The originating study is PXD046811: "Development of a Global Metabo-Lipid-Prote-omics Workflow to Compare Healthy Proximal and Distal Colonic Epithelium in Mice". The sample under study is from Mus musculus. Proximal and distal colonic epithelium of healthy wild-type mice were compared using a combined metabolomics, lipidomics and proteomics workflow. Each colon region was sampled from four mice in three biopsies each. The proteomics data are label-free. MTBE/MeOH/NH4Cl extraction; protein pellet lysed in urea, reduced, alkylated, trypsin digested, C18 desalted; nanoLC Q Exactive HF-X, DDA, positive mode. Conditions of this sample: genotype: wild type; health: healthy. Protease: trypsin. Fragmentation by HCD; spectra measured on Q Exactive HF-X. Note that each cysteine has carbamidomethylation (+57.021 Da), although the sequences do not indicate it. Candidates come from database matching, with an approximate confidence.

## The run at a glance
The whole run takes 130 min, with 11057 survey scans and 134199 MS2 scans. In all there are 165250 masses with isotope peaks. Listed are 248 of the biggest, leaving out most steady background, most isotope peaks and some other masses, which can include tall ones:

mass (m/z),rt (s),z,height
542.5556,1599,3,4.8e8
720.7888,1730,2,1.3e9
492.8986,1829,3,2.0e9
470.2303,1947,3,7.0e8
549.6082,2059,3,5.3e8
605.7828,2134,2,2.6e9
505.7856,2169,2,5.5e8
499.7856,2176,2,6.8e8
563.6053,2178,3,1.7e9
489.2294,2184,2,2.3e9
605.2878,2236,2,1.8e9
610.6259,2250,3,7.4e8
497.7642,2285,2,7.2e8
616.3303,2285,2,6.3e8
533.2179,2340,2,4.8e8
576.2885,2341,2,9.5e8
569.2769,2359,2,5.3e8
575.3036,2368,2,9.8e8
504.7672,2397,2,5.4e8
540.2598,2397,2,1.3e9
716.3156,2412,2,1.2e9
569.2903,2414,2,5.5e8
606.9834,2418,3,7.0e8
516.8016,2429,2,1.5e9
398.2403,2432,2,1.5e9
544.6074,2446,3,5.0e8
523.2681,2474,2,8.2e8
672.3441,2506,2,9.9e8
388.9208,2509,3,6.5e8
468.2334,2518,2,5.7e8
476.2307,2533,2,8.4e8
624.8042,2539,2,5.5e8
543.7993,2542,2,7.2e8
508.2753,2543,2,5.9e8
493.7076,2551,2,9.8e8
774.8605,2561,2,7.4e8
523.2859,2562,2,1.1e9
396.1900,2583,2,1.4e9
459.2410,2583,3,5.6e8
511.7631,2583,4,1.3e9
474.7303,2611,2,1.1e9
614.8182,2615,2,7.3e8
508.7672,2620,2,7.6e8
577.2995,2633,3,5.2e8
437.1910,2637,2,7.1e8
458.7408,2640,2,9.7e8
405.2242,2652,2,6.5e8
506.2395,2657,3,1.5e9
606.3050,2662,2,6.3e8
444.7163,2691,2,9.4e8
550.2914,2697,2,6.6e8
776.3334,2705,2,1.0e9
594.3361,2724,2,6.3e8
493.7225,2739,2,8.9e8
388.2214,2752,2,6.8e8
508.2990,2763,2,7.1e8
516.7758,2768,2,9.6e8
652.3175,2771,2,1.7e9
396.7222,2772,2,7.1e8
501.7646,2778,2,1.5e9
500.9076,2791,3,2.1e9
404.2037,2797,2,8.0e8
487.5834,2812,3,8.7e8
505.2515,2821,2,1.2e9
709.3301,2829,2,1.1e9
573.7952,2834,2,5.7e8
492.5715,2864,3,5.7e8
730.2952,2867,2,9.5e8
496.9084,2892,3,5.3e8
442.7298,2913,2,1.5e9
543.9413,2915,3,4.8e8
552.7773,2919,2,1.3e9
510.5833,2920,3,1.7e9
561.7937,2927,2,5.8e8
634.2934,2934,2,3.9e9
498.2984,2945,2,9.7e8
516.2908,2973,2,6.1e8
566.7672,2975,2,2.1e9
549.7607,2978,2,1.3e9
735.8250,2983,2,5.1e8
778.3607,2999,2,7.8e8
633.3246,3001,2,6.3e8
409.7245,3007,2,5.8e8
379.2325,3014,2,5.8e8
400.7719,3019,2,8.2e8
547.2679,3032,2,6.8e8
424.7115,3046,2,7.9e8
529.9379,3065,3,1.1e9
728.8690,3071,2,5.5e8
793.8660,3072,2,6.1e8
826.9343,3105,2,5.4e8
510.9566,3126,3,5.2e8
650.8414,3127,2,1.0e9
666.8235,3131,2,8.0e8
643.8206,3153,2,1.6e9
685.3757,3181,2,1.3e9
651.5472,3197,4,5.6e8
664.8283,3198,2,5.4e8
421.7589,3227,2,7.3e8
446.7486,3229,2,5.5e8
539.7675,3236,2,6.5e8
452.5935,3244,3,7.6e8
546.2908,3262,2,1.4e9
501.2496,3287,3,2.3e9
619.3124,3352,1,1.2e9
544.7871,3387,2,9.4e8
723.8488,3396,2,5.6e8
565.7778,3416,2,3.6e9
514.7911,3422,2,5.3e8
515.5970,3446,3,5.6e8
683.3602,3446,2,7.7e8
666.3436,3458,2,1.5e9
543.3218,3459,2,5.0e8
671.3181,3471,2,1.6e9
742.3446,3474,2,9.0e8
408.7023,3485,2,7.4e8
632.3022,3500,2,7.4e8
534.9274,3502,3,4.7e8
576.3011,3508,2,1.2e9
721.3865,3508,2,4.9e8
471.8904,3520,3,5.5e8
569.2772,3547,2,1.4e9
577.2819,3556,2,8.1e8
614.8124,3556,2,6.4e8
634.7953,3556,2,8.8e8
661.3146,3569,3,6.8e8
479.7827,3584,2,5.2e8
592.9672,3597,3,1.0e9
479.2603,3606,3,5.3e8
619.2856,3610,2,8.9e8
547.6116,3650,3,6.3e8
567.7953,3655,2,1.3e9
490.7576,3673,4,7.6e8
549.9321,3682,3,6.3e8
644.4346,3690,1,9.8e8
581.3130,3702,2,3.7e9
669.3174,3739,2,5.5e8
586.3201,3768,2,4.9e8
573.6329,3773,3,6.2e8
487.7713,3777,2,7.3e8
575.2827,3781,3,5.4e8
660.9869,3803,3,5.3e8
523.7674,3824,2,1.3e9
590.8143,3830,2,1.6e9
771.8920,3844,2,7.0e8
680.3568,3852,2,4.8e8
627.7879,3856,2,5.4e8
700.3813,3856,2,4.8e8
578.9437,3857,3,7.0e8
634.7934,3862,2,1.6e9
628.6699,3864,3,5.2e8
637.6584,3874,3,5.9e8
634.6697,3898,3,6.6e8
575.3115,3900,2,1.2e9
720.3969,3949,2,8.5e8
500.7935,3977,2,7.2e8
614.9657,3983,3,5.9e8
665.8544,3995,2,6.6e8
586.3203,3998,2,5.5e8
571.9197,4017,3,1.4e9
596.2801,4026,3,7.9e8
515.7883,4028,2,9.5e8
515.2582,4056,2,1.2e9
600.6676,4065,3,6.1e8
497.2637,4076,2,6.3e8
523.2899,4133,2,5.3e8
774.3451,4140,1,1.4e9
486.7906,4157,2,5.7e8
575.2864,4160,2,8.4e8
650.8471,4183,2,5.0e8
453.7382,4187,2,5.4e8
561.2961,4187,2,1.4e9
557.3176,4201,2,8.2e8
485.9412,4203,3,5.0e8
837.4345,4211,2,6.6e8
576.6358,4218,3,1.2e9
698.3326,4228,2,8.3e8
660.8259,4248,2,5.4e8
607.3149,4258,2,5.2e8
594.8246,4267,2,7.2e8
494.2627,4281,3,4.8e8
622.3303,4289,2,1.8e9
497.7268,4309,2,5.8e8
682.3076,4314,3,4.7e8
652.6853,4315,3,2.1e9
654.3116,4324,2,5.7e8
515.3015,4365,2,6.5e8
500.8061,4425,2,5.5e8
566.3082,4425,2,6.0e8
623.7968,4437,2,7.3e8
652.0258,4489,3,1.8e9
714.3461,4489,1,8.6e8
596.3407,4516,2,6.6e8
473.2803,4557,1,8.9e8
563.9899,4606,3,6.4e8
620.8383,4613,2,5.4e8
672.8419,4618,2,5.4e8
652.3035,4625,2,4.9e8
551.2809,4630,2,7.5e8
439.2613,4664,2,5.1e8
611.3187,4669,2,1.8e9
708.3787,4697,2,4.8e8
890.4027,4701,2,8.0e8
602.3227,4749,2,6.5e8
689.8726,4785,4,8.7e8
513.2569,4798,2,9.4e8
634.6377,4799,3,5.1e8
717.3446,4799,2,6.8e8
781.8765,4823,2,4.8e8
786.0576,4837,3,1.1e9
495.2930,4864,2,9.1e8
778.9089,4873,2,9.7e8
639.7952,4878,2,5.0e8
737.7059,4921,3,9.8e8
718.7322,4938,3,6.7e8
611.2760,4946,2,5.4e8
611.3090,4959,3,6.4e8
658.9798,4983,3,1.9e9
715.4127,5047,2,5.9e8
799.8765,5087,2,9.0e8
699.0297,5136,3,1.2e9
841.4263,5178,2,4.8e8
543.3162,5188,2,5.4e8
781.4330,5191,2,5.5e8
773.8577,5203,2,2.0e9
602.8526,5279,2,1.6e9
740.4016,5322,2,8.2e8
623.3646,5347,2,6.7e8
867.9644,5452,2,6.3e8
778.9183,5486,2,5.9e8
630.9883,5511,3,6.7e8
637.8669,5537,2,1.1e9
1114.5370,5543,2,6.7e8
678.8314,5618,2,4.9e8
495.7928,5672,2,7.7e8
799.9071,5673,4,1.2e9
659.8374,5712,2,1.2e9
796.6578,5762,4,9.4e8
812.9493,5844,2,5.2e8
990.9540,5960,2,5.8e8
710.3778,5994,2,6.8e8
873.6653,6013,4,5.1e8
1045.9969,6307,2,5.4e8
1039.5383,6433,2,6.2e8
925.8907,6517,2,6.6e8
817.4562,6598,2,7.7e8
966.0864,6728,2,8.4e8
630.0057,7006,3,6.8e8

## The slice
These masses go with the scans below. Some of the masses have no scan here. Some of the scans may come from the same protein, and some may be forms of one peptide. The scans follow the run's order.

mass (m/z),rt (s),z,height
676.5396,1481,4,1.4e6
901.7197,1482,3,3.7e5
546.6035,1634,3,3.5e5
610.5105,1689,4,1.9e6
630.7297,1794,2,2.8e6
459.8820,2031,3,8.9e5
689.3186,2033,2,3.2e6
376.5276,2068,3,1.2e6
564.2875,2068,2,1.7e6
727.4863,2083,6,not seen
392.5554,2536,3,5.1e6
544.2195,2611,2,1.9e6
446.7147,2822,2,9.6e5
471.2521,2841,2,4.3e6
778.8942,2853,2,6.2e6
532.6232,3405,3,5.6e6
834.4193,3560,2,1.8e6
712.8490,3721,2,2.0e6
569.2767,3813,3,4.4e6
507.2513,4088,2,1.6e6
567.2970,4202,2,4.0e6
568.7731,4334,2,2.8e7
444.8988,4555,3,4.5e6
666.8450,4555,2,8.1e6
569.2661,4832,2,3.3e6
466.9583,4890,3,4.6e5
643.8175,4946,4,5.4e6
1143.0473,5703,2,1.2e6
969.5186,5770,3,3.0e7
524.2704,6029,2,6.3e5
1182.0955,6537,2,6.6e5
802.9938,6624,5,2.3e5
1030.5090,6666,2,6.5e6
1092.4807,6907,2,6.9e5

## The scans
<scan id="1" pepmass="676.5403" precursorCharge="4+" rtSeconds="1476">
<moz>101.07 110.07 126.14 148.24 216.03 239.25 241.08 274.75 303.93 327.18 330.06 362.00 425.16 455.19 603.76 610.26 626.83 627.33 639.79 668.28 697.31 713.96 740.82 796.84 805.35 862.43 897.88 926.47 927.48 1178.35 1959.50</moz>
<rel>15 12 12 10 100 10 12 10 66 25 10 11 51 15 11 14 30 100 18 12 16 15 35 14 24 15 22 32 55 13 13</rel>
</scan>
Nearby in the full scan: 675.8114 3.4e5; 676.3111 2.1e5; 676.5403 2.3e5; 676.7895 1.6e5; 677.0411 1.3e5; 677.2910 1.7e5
Peptide: HQSEQGNQGQESDSEAEGEDKAAGSK
Confidence: probable
Alternatives: none in contention
Peaks accounted for:
101.07 Imm-Q
110.07 Imm-H
455.19 b8^2+
610.26 b5
639.79 y13^2+
697.31 y14^2+
740.82 y15^2+
796.84 y16-NH3^2+
805.35 y16^2+
862.43 y9
897.88 y18^2+

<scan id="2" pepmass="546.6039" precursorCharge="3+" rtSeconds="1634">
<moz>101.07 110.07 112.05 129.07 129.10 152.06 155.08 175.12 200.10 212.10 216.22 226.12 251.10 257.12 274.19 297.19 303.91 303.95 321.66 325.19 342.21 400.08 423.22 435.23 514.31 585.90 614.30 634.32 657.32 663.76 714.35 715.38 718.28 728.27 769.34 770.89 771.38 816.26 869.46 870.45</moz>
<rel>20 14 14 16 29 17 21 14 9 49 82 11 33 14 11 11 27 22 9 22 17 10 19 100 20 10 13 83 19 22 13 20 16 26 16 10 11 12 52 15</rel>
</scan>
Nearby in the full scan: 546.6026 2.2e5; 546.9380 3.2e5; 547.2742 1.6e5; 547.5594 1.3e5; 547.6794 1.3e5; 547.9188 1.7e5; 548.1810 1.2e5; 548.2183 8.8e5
Peptide: no confident match

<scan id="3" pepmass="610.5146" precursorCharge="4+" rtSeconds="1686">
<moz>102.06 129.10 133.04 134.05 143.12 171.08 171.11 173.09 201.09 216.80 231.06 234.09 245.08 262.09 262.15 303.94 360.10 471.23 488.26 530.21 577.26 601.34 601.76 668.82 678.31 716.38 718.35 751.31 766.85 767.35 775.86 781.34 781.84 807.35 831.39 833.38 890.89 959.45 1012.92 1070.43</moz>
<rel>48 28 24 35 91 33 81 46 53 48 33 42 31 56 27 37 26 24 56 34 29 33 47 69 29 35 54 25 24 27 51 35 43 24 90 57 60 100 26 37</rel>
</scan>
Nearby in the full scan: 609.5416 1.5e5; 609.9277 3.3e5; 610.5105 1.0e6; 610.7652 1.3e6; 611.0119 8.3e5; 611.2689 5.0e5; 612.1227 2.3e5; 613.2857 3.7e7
Peptide: LQADDHRDPGGNGGNGAETAEDSR
Confidence: uncertain
Alternatives: none in contention
Peaks accounted for:
102.06 Imm-E
262.15 y2
577.26 y5
678.31 y6
781.34 b16^2+
781.84 b16^2+ isotope
807.35 y7
Probably mixed in: CTQDDINQAR (2+), giving b2 262.09, y4 488.26, y5 601.34, y7 831.39, y8 959.45

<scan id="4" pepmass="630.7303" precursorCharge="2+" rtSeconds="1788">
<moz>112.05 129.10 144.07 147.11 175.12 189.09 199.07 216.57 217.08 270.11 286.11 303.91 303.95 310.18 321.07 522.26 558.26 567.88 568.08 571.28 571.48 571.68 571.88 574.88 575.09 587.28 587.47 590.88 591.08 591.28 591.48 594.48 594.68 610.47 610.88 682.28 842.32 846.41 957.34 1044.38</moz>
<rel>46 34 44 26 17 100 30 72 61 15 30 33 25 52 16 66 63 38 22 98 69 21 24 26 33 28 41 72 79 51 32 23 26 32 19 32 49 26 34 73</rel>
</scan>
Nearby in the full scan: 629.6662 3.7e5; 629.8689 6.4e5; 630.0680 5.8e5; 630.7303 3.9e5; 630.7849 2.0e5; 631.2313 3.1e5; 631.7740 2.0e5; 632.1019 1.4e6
Peptide: DTSDCCPDYK
Confidence: secure
Alternatives: none in contention
Peaks accounted for:
129.10 y1-H2O
147.11 y1
189.09 a2
199.07 b2-H2O
217.08 b2
286.11 b3-H2O
310.18 y2
522.26 y4
682.28 y5
842.32 y6
957.34 y7
1044.38 y8

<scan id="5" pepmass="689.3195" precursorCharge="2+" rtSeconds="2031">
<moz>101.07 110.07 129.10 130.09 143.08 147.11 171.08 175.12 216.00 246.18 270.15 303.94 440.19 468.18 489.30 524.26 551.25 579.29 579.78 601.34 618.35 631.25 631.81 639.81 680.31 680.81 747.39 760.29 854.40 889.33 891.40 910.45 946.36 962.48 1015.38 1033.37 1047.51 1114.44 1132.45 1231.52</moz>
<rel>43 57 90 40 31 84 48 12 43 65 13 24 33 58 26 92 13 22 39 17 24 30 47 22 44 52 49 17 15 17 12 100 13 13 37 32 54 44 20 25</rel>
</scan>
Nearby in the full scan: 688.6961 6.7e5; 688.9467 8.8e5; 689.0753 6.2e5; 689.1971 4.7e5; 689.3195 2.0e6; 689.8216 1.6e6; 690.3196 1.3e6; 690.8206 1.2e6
Peptide: DSQHYEEGSVVK
Confidence: secure
Alternatives: none in contention
Peaks accounted for:
101.07 Imm-Q
110.07 Imm-H
129.10 y1-H2O
130.09 y1-NH3
147.11 y1
246.18 y2
440.19 a4
468.18 b4
489.30 y5
524.26 y9^2+
579.29 y10-H2O^2+
579.78 y10-NH3^2+
618.35 y6
631.25 b5
631.81 y11^2+
680.31 prec-H2O^2+
680.81 prec-NH3^2+
747.39 y7
760.29 b6
889.33 b7
910.45 y8
946.36 b8
1015.38 b9-H2O
1047.51 y9
1114.44 b10-H2O
1132.45 b10
1231.52 b11

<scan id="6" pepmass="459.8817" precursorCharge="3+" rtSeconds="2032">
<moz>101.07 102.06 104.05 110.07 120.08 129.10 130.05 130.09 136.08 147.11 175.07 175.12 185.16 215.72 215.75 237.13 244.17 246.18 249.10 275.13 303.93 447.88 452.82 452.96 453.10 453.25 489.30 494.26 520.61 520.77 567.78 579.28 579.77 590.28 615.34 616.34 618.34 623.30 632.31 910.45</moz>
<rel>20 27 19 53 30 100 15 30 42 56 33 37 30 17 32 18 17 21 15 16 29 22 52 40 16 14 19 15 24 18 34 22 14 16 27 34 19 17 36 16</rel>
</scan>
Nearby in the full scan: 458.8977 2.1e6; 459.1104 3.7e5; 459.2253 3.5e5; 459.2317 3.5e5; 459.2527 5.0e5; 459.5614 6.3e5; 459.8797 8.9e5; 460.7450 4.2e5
The same neutral mass as scan 5, in a different charge state and at about the same time. Shared peaks include that scan's y1, y2, y5, y6 and y8.
Peptide: DSQHYEEGSVVK
Confidence: probable
Alternatives: none in contention
Peaks accounted for:
101.07 Imm-Q
102.06 Imm-E
110.07 Imm-H
129.10 y1-H2O
130.09 y1-NH3
136.08 Imm-Y
147.11 y1
175.07 a2
246.18 y2
489.30 y5
579.28 y10-H2O^2+
579.77 y10-NH3^2+
618.34 y6
910.45 y8

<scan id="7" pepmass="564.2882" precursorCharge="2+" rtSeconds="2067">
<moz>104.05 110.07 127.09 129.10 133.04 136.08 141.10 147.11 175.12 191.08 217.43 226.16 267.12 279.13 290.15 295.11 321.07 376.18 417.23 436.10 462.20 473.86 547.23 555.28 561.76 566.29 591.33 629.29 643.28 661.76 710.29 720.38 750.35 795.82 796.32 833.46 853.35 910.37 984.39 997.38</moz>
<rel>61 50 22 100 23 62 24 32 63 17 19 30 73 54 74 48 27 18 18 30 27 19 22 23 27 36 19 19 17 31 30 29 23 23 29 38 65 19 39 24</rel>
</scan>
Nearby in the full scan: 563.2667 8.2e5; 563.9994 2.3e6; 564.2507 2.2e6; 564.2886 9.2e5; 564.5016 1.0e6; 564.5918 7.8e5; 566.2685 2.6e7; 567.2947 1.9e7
Peptide: MYIEHGIHK
Confidence: secure
Alternatives: none in contention
Peaks accounted for:
104.05 Imm-M
110.07 Imm-H
129.10 y1-H2O
136.08 Imm-Y
147.11 y1
267.12 a2
295.11 b2
417.23 y7^2+
555.28 prec-H2O^2+
591.33 y5
720.38 y6
833.46 y7
Probably mixed in: APKPDGPGGGPGGSHMGGNYGDDR (4+), giving y1 175.12, y2 290.15, y4 462.20, b6 566.29, y7 796.32, y8 853.35, y9 984.39

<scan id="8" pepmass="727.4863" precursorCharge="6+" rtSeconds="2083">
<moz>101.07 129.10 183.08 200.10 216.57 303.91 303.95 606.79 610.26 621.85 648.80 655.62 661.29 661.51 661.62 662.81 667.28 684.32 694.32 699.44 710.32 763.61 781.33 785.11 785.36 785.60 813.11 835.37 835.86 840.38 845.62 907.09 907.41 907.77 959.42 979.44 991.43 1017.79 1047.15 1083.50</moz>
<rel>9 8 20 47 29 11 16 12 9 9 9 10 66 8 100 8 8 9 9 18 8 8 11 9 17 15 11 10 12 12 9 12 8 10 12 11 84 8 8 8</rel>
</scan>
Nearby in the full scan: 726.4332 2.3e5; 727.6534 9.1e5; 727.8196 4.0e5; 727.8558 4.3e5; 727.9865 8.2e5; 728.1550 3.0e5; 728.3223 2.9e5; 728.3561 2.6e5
Peptide: HQSEQGNQGQESDSEAEGEDKAAGSKEHIPHTEQQDQEGK
Confidence: uncertain
Alternatives: none in contention
Peaks accounted for:
101.07 Imm-Q
129.10 y1-H2O
610.26 b5
648.80 y11^2+
667.28 b6
781.33 b7
840.38 y23^3+
907.09 y25^3+

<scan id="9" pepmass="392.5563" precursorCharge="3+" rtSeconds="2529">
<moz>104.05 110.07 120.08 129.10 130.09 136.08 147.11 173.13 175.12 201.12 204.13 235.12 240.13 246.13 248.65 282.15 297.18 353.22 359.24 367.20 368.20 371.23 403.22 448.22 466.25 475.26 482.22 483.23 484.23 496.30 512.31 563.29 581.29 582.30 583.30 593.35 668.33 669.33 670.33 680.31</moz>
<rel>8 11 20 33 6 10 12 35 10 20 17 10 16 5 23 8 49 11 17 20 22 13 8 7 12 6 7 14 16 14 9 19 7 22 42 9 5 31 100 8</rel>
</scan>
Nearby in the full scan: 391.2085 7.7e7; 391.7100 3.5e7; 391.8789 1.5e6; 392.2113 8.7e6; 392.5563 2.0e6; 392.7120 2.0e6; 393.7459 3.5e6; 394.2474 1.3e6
Peptide: EKIPDPHALR
Confidence: secure
Alternatives: none in contention
Peaks accounted for:
110.07 Imm-H
175.12 y1
240.13 b2-H2O
248.65 y4^2+
297.18 y5^2+
353.22 b3-H2O
359.24 y3
371.23 b3
403.22 y7^2+
496.30 y4
593.35 y5

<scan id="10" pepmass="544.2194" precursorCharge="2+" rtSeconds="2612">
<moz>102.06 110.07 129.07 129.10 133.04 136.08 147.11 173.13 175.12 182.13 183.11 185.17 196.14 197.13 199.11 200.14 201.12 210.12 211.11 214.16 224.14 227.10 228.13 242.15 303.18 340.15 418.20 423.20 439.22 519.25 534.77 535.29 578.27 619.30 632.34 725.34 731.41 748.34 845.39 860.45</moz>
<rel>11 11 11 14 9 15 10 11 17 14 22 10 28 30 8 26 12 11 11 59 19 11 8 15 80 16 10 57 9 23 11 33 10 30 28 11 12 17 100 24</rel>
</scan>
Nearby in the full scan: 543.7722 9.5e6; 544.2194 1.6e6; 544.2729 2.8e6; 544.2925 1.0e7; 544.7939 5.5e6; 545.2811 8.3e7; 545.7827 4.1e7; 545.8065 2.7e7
Peptide: DSCFNSAMR
Confidence: probable
Alternatives: none in contention
Peaks accounted for:
133.04 Imm-C(cam)
175.12 y1
578.27 y5
725.34 y6

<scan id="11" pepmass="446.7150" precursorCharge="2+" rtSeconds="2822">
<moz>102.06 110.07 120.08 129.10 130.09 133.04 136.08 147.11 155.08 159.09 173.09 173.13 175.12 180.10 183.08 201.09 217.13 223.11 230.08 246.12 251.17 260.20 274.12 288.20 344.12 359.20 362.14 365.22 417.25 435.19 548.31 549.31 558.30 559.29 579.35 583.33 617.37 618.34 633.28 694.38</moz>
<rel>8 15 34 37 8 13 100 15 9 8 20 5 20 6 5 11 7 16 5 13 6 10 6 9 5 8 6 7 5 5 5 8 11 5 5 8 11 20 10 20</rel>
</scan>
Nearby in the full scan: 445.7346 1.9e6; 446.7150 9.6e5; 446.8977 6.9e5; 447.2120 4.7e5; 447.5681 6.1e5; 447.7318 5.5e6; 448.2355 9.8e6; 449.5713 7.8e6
Peptide: SLCDELR
Confidence: uncertain
Alternatives: CDSLELR [outside chance]
Different peptides fit this precursor.
Peaks accounted for under the best match:
102.06 Imm-E
133.04 Imm-C(cam)
173.13 a2
175.12 y1
288.20 y2
417.25 y3

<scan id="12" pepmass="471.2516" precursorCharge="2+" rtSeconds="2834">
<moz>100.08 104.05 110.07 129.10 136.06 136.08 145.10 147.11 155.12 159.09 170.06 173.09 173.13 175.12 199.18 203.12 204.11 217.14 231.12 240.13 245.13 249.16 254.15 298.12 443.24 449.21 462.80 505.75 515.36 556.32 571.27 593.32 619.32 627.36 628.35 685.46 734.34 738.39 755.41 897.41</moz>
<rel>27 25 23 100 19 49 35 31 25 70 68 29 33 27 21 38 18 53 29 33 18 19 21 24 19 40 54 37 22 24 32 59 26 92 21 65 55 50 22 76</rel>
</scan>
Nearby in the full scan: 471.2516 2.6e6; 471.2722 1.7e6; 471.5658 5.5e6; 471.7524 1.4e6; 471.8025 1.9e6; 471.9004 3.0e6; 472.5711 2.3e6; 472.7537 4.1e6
Peptide: WQAIGNPR
Confidence: secure
Alternatives: none in contention
Peaks accounted for:
159.09 Imm-W
175.12 y1
298.12 b2-NH3
443.24 y4
556.32 y5
627.36 y6
738.39 y7-NH3

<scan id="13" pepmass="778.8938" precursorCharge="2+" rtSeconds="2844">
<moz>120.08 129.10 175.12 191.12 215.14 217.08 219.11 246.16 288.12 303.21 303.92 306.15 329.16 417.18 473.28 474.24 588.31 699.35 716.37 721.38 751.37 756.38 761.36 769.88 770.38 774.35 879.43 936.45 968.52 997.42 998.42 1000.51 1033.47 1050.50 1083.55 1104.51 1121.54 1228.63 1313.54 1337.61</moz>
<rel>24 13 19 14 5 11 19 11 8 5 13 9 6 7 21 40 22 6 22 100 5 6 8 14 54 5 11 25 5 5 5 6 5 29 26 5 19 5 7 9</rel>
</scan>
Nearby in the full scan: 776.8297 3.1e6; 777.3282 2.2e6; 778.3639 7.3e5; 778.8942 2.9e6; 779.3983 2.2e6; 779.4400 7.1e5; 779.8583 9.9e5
Peptide: unidentified

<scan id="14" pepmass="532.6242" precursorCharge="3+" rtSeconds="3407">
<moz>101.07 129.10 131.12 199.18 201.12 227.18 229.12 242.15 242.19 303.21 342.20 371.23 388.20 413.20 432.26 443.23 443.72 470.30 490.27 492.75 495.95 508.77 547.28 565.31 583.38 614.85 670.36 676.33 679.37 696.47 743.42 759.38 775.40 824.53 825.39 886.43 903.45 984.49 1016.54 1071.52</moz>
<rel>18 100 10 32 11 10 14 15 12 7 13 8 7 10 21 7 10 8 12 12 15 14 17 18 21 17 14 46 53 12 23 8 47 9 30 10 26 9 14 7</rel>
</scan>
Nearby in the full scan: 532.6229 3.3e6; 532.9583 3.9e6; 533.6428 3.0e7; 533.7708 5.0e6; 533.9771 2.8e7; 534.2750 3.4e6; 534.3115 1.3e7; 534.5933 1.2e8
Peptide: IIQAVSPQWSTHTK
Confidence: probable
Alternatives: none in contention
Peaks accounted for:
101.07 Imm-Q
129.10 y1-H2O
199.18 a2
227.18 b2
492.75 y8^2+
759.38 y6
984.49 y8
1071.52 y9

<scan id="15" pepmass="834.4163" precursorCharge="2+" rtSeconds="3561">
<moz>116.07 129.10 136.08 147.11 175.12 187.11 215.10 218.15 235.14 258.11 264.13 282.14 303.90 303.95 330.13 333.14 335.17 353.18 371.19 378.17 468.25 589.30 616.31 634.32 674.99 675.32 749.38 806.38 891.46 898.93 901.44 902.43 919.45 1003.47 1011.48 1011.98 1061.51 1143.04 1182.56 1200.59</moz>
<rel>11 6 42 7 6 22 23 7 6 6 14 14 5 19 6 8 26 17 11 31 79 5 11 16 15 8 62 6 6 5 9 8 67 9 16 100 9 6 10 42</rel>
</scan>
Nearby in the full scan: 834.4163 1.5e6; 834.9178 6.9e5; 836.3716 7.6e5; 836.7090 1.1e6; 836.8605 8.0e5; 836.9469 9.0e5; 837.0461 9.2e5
Peptide: KYQEQELPPSPPSAP
Confidence: probable
Alternatives: none in contention
Peaks accounted for:
116.07 y1
136.08 Imm-Y
187.11 y2
258.11 internal-QE
264.13 internal-PPS-H2O
282.14 internal-PPS
353.18 y4-H2O
371.19 y4
468.25 y5
634.32 y7-H2O
749.38 y8
806.38 b6
891.46 a7
901.44 b7-H2O
902.43 b7-NH3
919.45 b7
1200.59 b10

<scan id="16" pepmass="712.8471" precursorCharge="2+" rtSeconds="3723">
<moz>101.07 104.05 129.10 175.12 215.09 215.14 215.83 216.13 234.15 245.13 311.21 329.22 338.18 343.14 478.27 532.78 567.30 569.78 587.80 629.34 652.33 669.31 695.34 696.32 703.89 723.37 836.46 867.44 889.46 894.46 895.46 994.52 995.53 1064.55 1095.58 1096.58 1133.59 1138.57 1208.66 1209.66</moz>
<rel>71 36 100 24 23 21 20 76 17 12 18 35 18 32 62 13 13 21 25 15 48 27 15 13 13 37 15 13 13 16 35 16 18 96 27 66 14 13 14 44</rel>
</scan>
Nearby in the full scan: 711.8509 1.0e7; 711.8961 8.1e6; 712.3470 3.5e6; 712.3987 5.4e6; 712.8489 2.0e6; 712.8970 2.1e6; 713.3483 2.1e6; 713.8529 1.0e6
Peptide: MTQPMIAPYSASK
Confidence: probable
Alternatives: none in contention
Peaks accounted for:
101.07 Imm-Q
104.05 Imm-M
129.10 y1-H2O
215.09 b2-H2O
216.13 y2-H2O
234.15 y2
343.14 b3-H2O
532.78 y10^2+
587.80 y11-H2O^2+
652.33 y6
723.37 y7
836.46 y8
1064.55 y10

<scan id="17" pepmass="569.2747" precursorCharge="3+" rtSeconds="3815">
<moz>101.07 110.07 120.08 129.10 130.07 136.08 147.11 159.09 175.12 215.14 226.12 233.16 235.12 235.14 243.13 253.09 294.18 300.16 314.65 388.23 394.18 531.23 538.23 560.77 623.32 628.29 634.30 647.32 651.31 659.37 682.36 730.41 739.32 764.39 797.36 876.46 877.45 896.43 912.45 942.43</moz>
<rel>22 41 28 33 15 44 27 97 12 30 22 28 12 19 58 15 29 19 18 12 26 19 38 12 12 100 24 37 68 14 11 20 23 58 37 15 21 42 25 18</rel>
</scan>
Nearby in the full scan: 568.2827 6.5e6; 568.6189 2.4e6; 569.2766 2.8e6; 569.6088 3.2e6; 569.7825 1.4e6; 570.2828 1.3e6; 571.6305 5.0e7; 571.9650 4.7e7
Peptide: HDVDALLWQPHCSK
Confidence: secure
Alternatives: none in contention
Peaks accounted for:
101.07 Imm-Q
110.07 Imm-H
129.10 y1-H2O
147.11 y1
159.09 Imm-W
226.12 internal-QP
235.12 internal-PH
253.09 b2
300.16 internal-DAL
314.65 y5^2+
394.18 y3
531.23 y4
538.23 b5
623.32 a6
628.29 y5
651.31 b6
739.32 y6-NH3
764.39 b7
942.43 y7
Probably mixed in: IEVYMDGGVR (2+), giving y1 175.12, b2 243.13, y4 388.23, y6 634.30, y7 797.36, y8 896.43

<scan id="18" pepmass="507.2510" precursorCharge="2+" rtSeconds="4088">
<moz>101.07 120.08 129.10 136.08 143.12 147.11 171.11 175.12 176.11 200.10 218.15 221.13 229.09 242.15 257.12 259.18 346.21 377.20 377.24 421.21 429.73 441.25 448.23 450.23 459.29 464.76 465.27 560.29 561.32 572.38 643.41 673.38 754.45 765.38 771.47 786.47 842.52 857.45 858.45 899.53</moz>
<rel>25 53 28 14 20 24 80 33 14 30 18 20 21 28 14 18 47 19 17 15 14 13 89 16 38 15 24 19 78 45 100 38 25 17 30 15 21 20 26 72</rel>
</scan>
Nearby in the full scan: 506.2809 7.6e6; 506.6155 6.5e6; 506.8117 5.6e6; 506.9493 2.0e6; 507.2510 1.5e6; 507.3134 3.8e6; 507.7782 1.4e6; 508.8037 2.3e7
Peptide: FTFNDEIK
Confidence: probable
Alternatives: none in contention
Peaks accounted for:
120.08 Imm-F
129.10 y1-H2O
147.11 y1
221.13 a2
765.38 y6
Probably mixed in: LGAQALLGAAK (2+), giving b2 171.11, y2 218.15, b3 242.15, y4 346.21, b5 441.25, y5 459.29, y6 572.38, y7 643.41, y8 771.47, y10 899.53

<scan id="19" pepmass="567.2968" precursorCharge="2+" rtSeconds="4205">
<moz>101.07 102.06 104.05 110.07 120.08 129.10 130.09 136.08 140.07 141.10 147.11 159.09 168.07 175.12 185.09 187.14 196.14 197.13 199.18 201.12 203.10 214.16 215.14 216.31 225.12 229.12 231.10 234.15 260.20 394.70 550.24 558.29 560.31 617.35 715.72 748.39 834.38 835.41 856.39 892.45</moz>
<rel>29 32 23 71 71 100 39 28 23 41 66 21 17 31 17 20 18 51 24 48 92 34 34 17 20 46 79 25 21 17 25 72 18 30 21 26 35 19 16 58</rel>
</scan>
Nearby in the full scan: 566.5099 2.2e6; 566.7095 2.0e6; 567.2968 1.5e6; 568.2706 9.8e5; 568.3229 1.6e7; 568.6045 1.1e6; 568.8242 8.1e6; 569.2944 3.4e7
Peptide: QLGSMEEVLK
Confidence: secure
Alternatives: none in contention
Peaks accounted for:
101.07 a1
102.06 Imm-E
104.05 Imm-M
129.10 y1-H2O
130.09 y1-NH3
147.11 y1
214.16 a2
225.12 b2-NH3
260.20 y2
558.29 prec-H2O^2+
617.35 y5
748.39 y6
856.39 b8-H2O
892.45 y8

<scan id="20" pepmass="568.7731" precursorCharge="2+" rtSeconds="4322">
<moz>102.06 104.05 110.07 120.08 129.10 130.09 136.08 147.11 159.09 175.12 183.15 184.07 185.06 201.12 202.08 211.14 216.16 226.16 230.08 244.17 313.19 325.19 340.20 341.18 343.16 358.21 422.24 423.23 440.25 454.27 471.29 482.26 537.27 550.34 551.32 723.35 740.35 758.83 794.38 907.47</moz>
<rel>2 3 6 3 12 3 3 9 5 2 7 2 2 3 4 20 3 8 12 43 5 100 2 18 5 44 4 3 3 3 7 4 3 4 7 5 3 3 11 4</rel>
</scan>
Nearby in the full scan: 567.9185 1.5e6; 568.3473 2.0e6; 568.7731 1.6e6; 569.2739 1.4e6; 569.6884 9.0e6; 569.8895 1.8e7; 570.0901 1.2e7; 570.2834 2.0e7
Peptide: NDIAWNFEK
Confidence: secure
Alternatives: none in contention
Peaks accounted for:
102.06 Imm-E
120.08 Imm-F
129.10 y1-H2O
130.09 y1-NH3
147.11 y1
159.09 Imm-W
202.08 a2
230.08 b2
343.16 b3
423.23 y3
537.27 y4
723.35 y5
794.38 y6
907.47 y7

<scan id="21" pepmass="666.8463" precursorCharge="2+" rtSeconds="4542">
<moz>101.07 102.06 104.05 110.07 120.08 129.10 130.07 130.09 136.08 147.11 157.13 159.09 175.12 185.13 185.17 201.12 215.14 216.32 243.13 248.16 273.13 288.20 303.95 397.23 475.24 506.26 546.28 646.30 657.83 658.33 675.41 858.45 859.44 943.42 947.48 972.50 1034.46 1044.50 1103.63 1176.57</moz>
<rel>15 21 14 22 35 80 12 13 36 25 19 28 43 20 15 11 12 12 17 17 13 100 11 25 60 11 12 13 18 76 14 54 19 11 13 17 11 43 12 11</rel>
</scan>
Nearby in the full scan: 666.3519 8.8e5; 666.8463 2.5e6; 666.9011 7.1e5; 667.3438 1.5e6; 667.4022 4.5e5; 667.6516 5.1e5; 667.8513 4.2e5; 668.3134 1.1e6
Peptide: RLLSWSDNWR
Confidence: probable
Alternatives: none in contention
Peaks accounted for:
159.09 Imm-W
175.12 y1
475.24 y3
657.83 prec-H2O^2+
658.33 prec-NH3^2+
858.45 b7
972.50 b8

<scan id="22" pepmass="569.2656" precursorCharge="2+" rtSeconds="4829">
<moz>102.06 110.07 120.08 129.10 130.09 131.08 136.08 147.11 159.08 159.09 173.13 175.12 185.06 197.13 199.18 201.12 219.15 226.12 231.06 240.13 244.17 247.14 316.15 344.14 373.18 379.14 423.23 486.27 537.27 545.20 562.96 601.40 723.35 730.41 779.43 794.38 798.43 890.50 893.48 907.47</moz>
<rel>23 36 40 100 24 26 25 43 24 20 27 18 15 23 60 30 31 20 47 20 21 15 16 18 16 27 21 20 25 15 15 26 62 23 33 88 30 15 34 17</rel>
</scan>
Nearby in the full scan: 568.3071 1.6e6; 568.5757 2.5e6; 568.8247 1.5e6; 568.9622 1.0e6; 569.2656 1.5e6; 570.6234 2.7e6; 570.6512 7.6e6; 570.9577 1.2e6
Against scan 20, the neutral mass is about 0.98 Da heavier. The peaks in common include that scan's y1, y3, y4, y5, y6 and y7. Moved by the same mass: scan 20's b2 to 231.06, b3 to 344.14.
Peptide: N(+0.98)DIAWNFEK
Confidence: probable
Alternatives: none in contention
Peaks accounted for:
102.06 Imm-E
120.08 Imm-F
129.10 y1-H2O
130.09 y1-NH3
147.11 y1
159.09 Imm-W
231.06 b2
316.15 a3
344.14 b3
423.23 y3
537.27 y4
723.35 y5
794.38 y6
907.47 y7

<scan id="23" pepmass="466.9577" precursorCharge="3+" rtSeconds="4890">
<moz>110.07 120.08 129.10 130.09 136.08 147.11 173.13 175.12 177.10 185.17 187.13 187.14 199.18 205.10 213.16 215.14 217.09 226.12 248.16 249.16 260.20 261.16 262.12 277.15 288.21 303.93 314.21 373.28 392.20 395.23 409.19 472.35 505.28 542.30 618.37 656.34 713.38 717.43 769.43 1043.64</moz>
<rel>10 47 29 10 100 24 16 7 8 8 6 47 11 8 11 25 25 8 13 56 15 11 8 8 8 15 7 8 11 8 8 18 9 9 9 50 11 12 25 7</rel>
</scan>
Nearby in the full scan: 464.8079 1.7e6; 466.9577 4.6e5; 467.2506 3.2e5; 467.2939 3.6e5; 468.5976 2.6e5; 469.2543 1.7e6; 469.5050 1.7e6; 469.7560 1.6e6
Peptide: LNKLEDTIVLIK
Confidence: secure
Alternatives: none in contention
Peaks accounted for:
129.10 y1-H2O
130.09 y1-NH3
147.11 y1
187.14 y3^2+
260.20 y2
314.21 internal-TIV
373.28 y3
472.35 y4
505.28 b9-NH3^2+
618.37 b11-NH3^2+
713.38 b6
1043.64 y9

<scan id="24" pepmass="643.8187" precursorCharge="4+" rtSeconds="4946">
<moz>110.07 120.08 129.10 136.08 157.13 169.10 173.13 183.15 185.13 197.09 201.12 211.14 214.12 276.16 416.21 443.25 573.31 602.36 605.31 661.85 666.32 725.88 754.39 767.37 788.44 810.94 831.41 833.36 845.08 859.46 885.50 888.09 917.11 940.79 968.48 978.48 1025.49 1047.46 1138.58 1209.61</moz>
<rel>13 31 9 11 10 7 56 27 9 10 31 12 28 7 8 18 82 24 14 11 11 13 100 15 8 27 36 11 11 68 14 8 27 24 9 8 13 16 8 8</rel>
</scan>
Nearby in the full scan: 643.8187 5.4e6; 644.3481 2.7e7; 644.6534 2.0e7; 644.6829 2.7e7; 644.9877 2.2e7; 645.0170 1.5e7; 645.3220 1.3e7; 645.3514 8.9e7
Peptide: THNILFSTDYETHEFHLPSGVK
Confidence: uncertain
Alternatives: none in contention
Peaks accounted for:
110.07 Imm-H
120.08 Imm-F
129.10 y1-H2O
136.08 Imm-Y
Probably mixed in: VNPLGGAIALGHPLGCTGAR (3+), giving b2 214.12, y8 831.41, y9 968.48, y10 1025.49, y11 1138.58, y12 1209.61

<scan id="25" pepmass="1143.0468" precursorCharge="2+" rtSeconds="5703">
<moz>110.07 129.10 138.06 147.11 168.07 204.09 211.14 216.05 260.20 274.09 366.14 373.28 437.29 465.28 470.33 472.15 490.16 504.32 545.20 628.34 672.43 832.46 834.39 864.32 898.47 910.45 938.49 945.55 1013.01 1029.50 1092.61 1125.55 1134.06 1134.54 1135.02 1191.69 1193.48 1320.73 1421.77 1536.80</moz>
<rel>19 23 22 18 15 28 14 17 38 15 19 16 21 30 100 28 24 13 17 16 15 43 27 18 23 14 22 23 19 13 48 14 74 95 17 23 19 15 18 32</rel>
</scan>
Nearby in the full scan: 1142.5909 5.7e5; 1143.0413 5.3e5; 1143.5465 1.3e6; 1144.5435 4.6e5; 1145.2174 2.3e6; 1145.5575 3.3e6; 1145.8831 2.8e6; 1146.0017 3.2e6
Peptide: EMNDMKDTEVFICTTPLLK
Confidence: secure
Alternatives: none in contention
Peaks accounted for:
129.10 y1-H2O
147.11 y1
211.14 internal-PL
260.20 y2
373.28 y3
470.33 y4
472.15 b4-H2O
490.16 b4
672.43 y6
832.46 y7
864.32 b7
898.47 y15^2+
945.55 y8
1013.01 y17^2+
1092.61 y9
1134.54 prec-NH3^2+
1191.69 y10
1193.48 b10
1320.73 y11
1421.77 y12
1536.80 y13

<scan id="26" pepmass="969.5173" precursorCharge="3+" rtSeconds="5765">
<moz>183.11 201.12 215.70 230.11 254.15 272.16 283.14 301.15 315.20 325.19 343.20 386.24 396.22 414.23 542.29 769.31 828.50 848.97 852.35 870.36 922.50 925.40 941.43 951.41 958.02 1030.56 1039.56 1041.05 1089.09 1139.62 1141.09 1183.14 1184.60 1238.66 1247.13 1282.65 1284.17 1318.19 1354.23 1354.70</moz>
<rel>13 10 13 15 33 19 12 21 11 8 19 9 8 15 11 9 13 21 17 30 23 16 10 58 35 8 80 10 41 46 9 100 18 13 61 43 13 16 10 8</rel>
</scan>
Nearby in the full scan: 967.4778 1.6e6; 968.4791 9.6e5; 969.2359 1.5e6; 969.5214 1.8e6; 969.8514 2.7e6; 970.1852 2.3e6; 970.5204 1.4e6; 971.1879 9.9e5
Peptide: LSAAAQSTVYAFSARPLTGGEPVSLGSLR
Confidence: probable
Alternatives: none in contention
Peaks accounted for:
183.11 b2-H2O
201.12 b2
230.11 internal-SAA
254.15 b3-H2O
272.16 b3
301.15 internal-SAAA
315.20 a4
325.19 b4-H2O
343.20 b4
386.24 a5
396.22 b5-H2O
414.23 b5
542.29 b6
828.50 y8
848.97 y17^2+
922.50 y18^2+
958.02 y19^2+
1039.56 y20^2+
1089.09 y21^2+
1139.62 y22^2+
1183.14 y23^2+
1238.66 y24-NH3^2+
1318.19 y26^2+

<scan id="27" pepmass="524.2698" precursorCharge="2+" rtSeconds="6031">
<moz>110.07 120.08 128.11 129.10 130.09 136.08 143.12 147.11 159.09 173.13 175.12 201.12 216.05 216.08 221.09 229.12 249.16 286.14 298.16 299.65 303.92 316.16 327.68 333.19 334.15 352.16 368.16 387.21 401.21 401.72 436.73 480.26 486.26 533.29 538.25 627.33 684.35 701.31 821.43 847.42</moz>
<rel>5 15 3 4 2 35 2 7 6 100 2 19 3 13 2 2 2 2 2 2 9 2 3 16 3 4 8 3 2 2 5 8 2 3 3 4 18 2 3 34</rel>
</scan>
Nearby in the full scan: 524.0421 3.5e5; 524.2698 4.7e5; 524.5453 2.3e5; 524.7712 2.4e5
Peptide: SLYGFFWK
Confidence: secure
Alternatives: none in contention
Peaks accounted for:
120.08 Imm-F
129.10 y1-H2O
130.09 y1-NH3
136.08 Imm-Y
147.11 y1
159.09 Imm-W
173.13 a2
201.12 b2
221.09 internal-YG
333.19 y2
334.15 internal-FW
352.16 internal-GFF
480.26 y3
538.25 internal-GFFW
627.33 y4
684.35 y5
847.42 y6

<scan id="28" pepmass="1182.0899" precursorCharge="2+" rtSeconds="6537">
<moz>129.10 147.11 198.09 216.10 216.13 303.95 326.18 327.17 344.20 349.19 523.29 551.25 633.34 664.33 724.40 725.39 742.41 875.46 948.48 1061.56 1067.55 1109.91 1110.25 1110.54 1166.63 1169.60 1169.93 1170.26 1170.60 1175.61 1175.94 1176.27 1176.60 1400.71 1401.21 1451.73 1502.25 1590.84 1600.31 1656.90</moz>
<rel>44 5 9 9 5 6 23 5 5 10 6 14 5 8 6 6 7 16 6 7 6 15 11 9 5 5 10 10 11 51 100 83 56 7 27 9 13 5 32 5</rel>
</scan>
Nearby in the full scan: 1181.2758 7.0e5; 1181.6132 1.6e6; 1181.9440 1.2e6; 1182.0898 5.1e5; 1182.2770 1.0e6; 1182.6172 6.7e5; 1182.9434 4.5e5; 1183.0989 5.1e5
Peptide: FRTIDIEPDIETLLSQQSGNS
Confidence: uncertain
Alternatives: none in contention
Peaks accounted for:
633.34 b5
875.46 b7
1656.90 b14
Probably mixed in: QSKPVTTPEEIAQVATISANGDKDIGNIISDAMK (3+), giving y1 147.11, b2 216.10, b3 344.20, y3 349.19, y5 551.25, y6 664.33, b7 742.41, y9 948.48, y10 1061.56, y11 1176.60

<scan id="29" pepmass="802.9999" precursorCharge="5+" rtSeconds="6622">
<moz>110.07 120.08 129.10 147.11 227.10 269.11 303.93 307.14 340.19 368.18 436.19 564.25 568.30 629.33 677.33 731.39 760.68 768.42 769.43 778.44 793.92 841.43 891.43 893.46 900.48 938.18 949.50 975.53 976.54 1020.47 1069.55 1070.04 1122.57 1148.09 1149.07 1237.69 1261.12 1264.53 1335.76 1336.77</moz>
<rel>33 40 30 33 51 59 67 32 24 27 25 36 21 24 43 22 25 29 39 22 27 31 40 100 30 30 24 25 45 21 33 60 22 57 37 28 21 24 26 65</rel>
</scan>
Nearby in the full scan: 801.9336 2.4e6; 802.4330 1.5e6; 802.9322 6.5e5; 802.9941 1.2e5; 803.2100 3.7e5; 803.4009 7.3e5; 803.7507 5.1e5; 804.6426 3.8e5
Peptide: FDLHTSSHLDTLLEKEDLSLPELLDEEDVLQECK
Confidence: probable
Alternatives: none in contention
Peaks accounted for:
110.07 Imm-H
120.08 Imm-F
129.10 y1-H2O
147.11 y1
307.14 y2
340.19 internal-LPE
436.19 y3
564.25 y4
568.30 internal-PELLD
677.33 y5
891.43 y7
1020.47 y8
1148.09 b20^2+
1261.12 b22^2+
1264.53 y10

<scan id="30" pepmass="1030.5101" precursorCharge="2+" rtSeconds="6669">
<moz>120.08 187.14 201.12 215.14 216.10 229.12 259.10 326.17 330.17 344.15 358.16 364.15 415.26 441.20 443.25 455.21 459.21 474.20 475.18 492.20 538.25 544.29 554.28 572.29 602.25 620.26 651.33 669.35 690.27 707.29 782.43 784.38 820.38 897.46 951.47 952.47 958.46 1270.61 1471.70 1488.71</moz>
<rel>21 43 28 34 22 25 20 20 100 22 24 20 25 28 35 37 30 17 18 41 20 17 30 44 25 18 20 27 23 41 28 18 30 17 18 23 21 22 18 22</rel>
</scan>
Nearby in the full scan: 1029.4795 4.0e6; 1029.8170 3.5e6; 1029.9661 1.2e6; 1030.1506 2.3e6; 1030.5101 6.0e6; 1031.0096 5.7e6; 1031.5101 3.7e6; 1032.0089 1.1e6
Peptide: TIDIEPDIETLLSQQSGNS
Confidence: secure
Alternatives: none in contention
Peaks accounted for:
187.14 a2
201.12 internal-LS
215.14 b2
216.10 internal-SQ
229.12 internal-ID
259.10 y3-H2O
326.17 internal-PDI
330.17 b3
358.16 internal-DIE
364.15 y4
415.26 a4
443.25 b4
455.21 internal-DIEP
459.21 internal-DIET
474.20 y5-H2O
475.18 y5-NH3
492.20 y5
544.29 a5
554.28 b5-H2O
572.29 b5
602.25 y6-H2O
620.26 y6
651.33 b6-H2O
669.35 b6
690.27 y7-NH3
707.29 y7
784.38 b7
820.38 y8
897.46 b8
1471.70 y14-NH3
1488.71 y14

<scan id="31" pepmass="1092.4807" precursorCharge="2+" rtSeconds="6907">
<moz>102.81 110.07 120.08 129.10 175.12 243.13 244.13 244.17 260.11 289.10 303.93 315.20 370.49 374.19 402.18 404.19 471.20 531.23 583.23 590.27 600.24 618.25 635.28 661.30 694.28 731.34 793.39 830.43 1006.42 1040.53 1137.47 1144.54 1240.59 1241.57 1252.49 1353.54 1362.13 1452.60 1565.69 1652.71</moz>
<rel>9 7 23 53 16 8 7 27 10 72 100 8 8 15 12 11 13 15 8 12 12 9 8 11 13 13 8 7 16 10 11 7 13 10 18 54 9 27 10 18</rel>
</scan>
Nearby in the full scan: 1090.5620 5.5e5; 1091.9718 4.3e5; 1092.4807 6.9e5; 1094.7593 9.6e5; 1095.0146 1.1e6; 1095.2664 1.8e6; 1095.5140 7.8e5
Peptide: CGALESLVTDMSEEAWNDR with an M+1 precursor
Confidence: secure
Alternatives: none in contention
Peaks accounted for:
175.12 y1
243.13 internal-LE
289.10 b3
374.19 a4
402.18 b4
404.19 y3
531.23 b5
590.27 y4
600.24 b6-H2O
618.25 b6
661.30 y5
731.34 b7
1006.42 y8
1137.47 y9
1252.49 y10
1353.54 y11
1452.60 y12
1565.69 y13
1652.71 y14

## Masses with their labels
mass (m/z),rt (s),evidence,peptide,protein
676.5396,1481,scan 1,HQSEQGNQGQESDSEAEGEDKAAGSK,Sparcl1
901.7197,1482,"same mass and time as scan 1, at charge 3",HQSEQGNQGQESDSEAEGEDKAAGSK,Sparcl1
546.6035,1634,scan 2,unlabelled,-
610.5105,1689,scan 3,LQADDHRDPGGNGGNGAETAEDSR (uncertain),"Fgl2, if the peptide is right"
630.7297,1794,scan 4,DTSDCCPDYK,Tinag
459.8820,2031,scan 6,DSQHYEEGSVVK,Tinag
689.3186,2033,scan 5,DSQHYEEGSVVK,Tinag
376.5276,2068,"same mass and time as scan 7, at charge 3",MYIEHGIHK,Il1rap
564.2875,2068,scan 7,MYIEHGIHK,Il1rap
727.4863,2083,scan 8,HQSEQGNQGQESDSEAEGEDKAAGSKEHIPHTEQQDQEGK (uncertain),"Sparcl1, if the peptide is right"
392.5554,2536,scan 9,EKIPDPHALR,Fahd1
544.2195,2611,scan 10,DSCFNSAMR,Il1rap
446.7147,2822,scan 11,SLCDELR (uncertain),-
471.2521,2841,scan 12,WQAIGNPR,Sbspon
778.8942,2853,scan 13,unlabelled,-
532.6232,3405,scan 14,IIQAVSPQWSTHTK,Sbspon
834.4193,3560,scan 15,KYQEQELPPSPPSAP,Rras
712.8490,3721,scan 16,MTQPMIAPYSASK,Hsd11b1
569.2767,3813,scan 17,HDVDALLWQPHCSK,Nudcd1
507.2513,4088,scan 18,FTFNDEIK,Mlkl
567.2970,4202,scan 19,QLGSMEEVLK,Fgl2
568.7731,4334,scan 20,NDIAWNFEK,Gpx1
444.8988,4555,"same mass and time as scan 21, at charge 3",RLLSWSDNWR,Nt5c
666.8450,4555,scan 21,RLLSWSDNWR,Nt5c
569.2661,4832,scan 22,N(+0.98)DIAWNFEK,Gpx1
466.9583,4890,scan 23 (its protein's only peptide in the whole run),LNKLEDTIVLIK,Prmt3 (rests on one peptide)
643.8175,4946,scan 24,THNILFSTDYETHEFHLPSGVK (only a guess),"Sgcb, if the peptide is right"
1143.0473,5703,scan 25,EMNDMKDTEVFICTTPLLK,Nt5c
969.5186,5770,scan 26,LSAAAQSTVYAFSARPLTGGEPVSLGSLR,Gpx1
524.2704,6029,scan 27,SLYGFFWK,Mgat3
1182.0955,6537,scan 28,FRTIDIEPDIETLLSQQSGNS (uncertain),"Gpx1, if the peptide is right"
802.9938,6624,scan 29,FDLHTSSHLDTLLEKEDLSLPELLDEEDVLQECK,Ppp6r1
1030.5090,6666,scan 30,TIDIEPDIETLLSQQSGNS,Gpx1
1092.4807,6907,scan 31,CGALESLVTDMSEEAWNDR with an M+1 precursor,Lrrc1

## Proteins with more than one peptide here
- Scans 4, 5 and 6: 2 peptides of Tubulointerstitial nephritis antigen-like (Tinag, Q9WUR0). These scans cover residues 89-98 and 122-133 of its 475 residues.
- Scans 7 and 10: 2 peptides of Interleukin-1 receptor accessory protein (Il1rap, Q61730). These scans cover residues 135-143 and 149-157 of its 570 residues.
- Scans 12 and 14: 2 peptides of Somatomedin-B and thrombospondin type-1 domain-containing protein (Sbspon, Q3UPR9). These scans cover residues 151-164 and 232-239 of its 264 residues.
- Scans 20, 22, 26 and 30: 3 peptides of Glutathione peroxidase 1 (Gpx1, P11352). These scans cover residues 6-34, 156-164 and 183-201 of its 201 residues. Scan 28 may belong here too.
- Scans 21 and 25: 2 peptides of 5'(3')-deoxyribonucleotidase, cytosolic type (Nt5c, Q9JM14). These scans cover residues 88-106 and 181-190 of its 200 residues.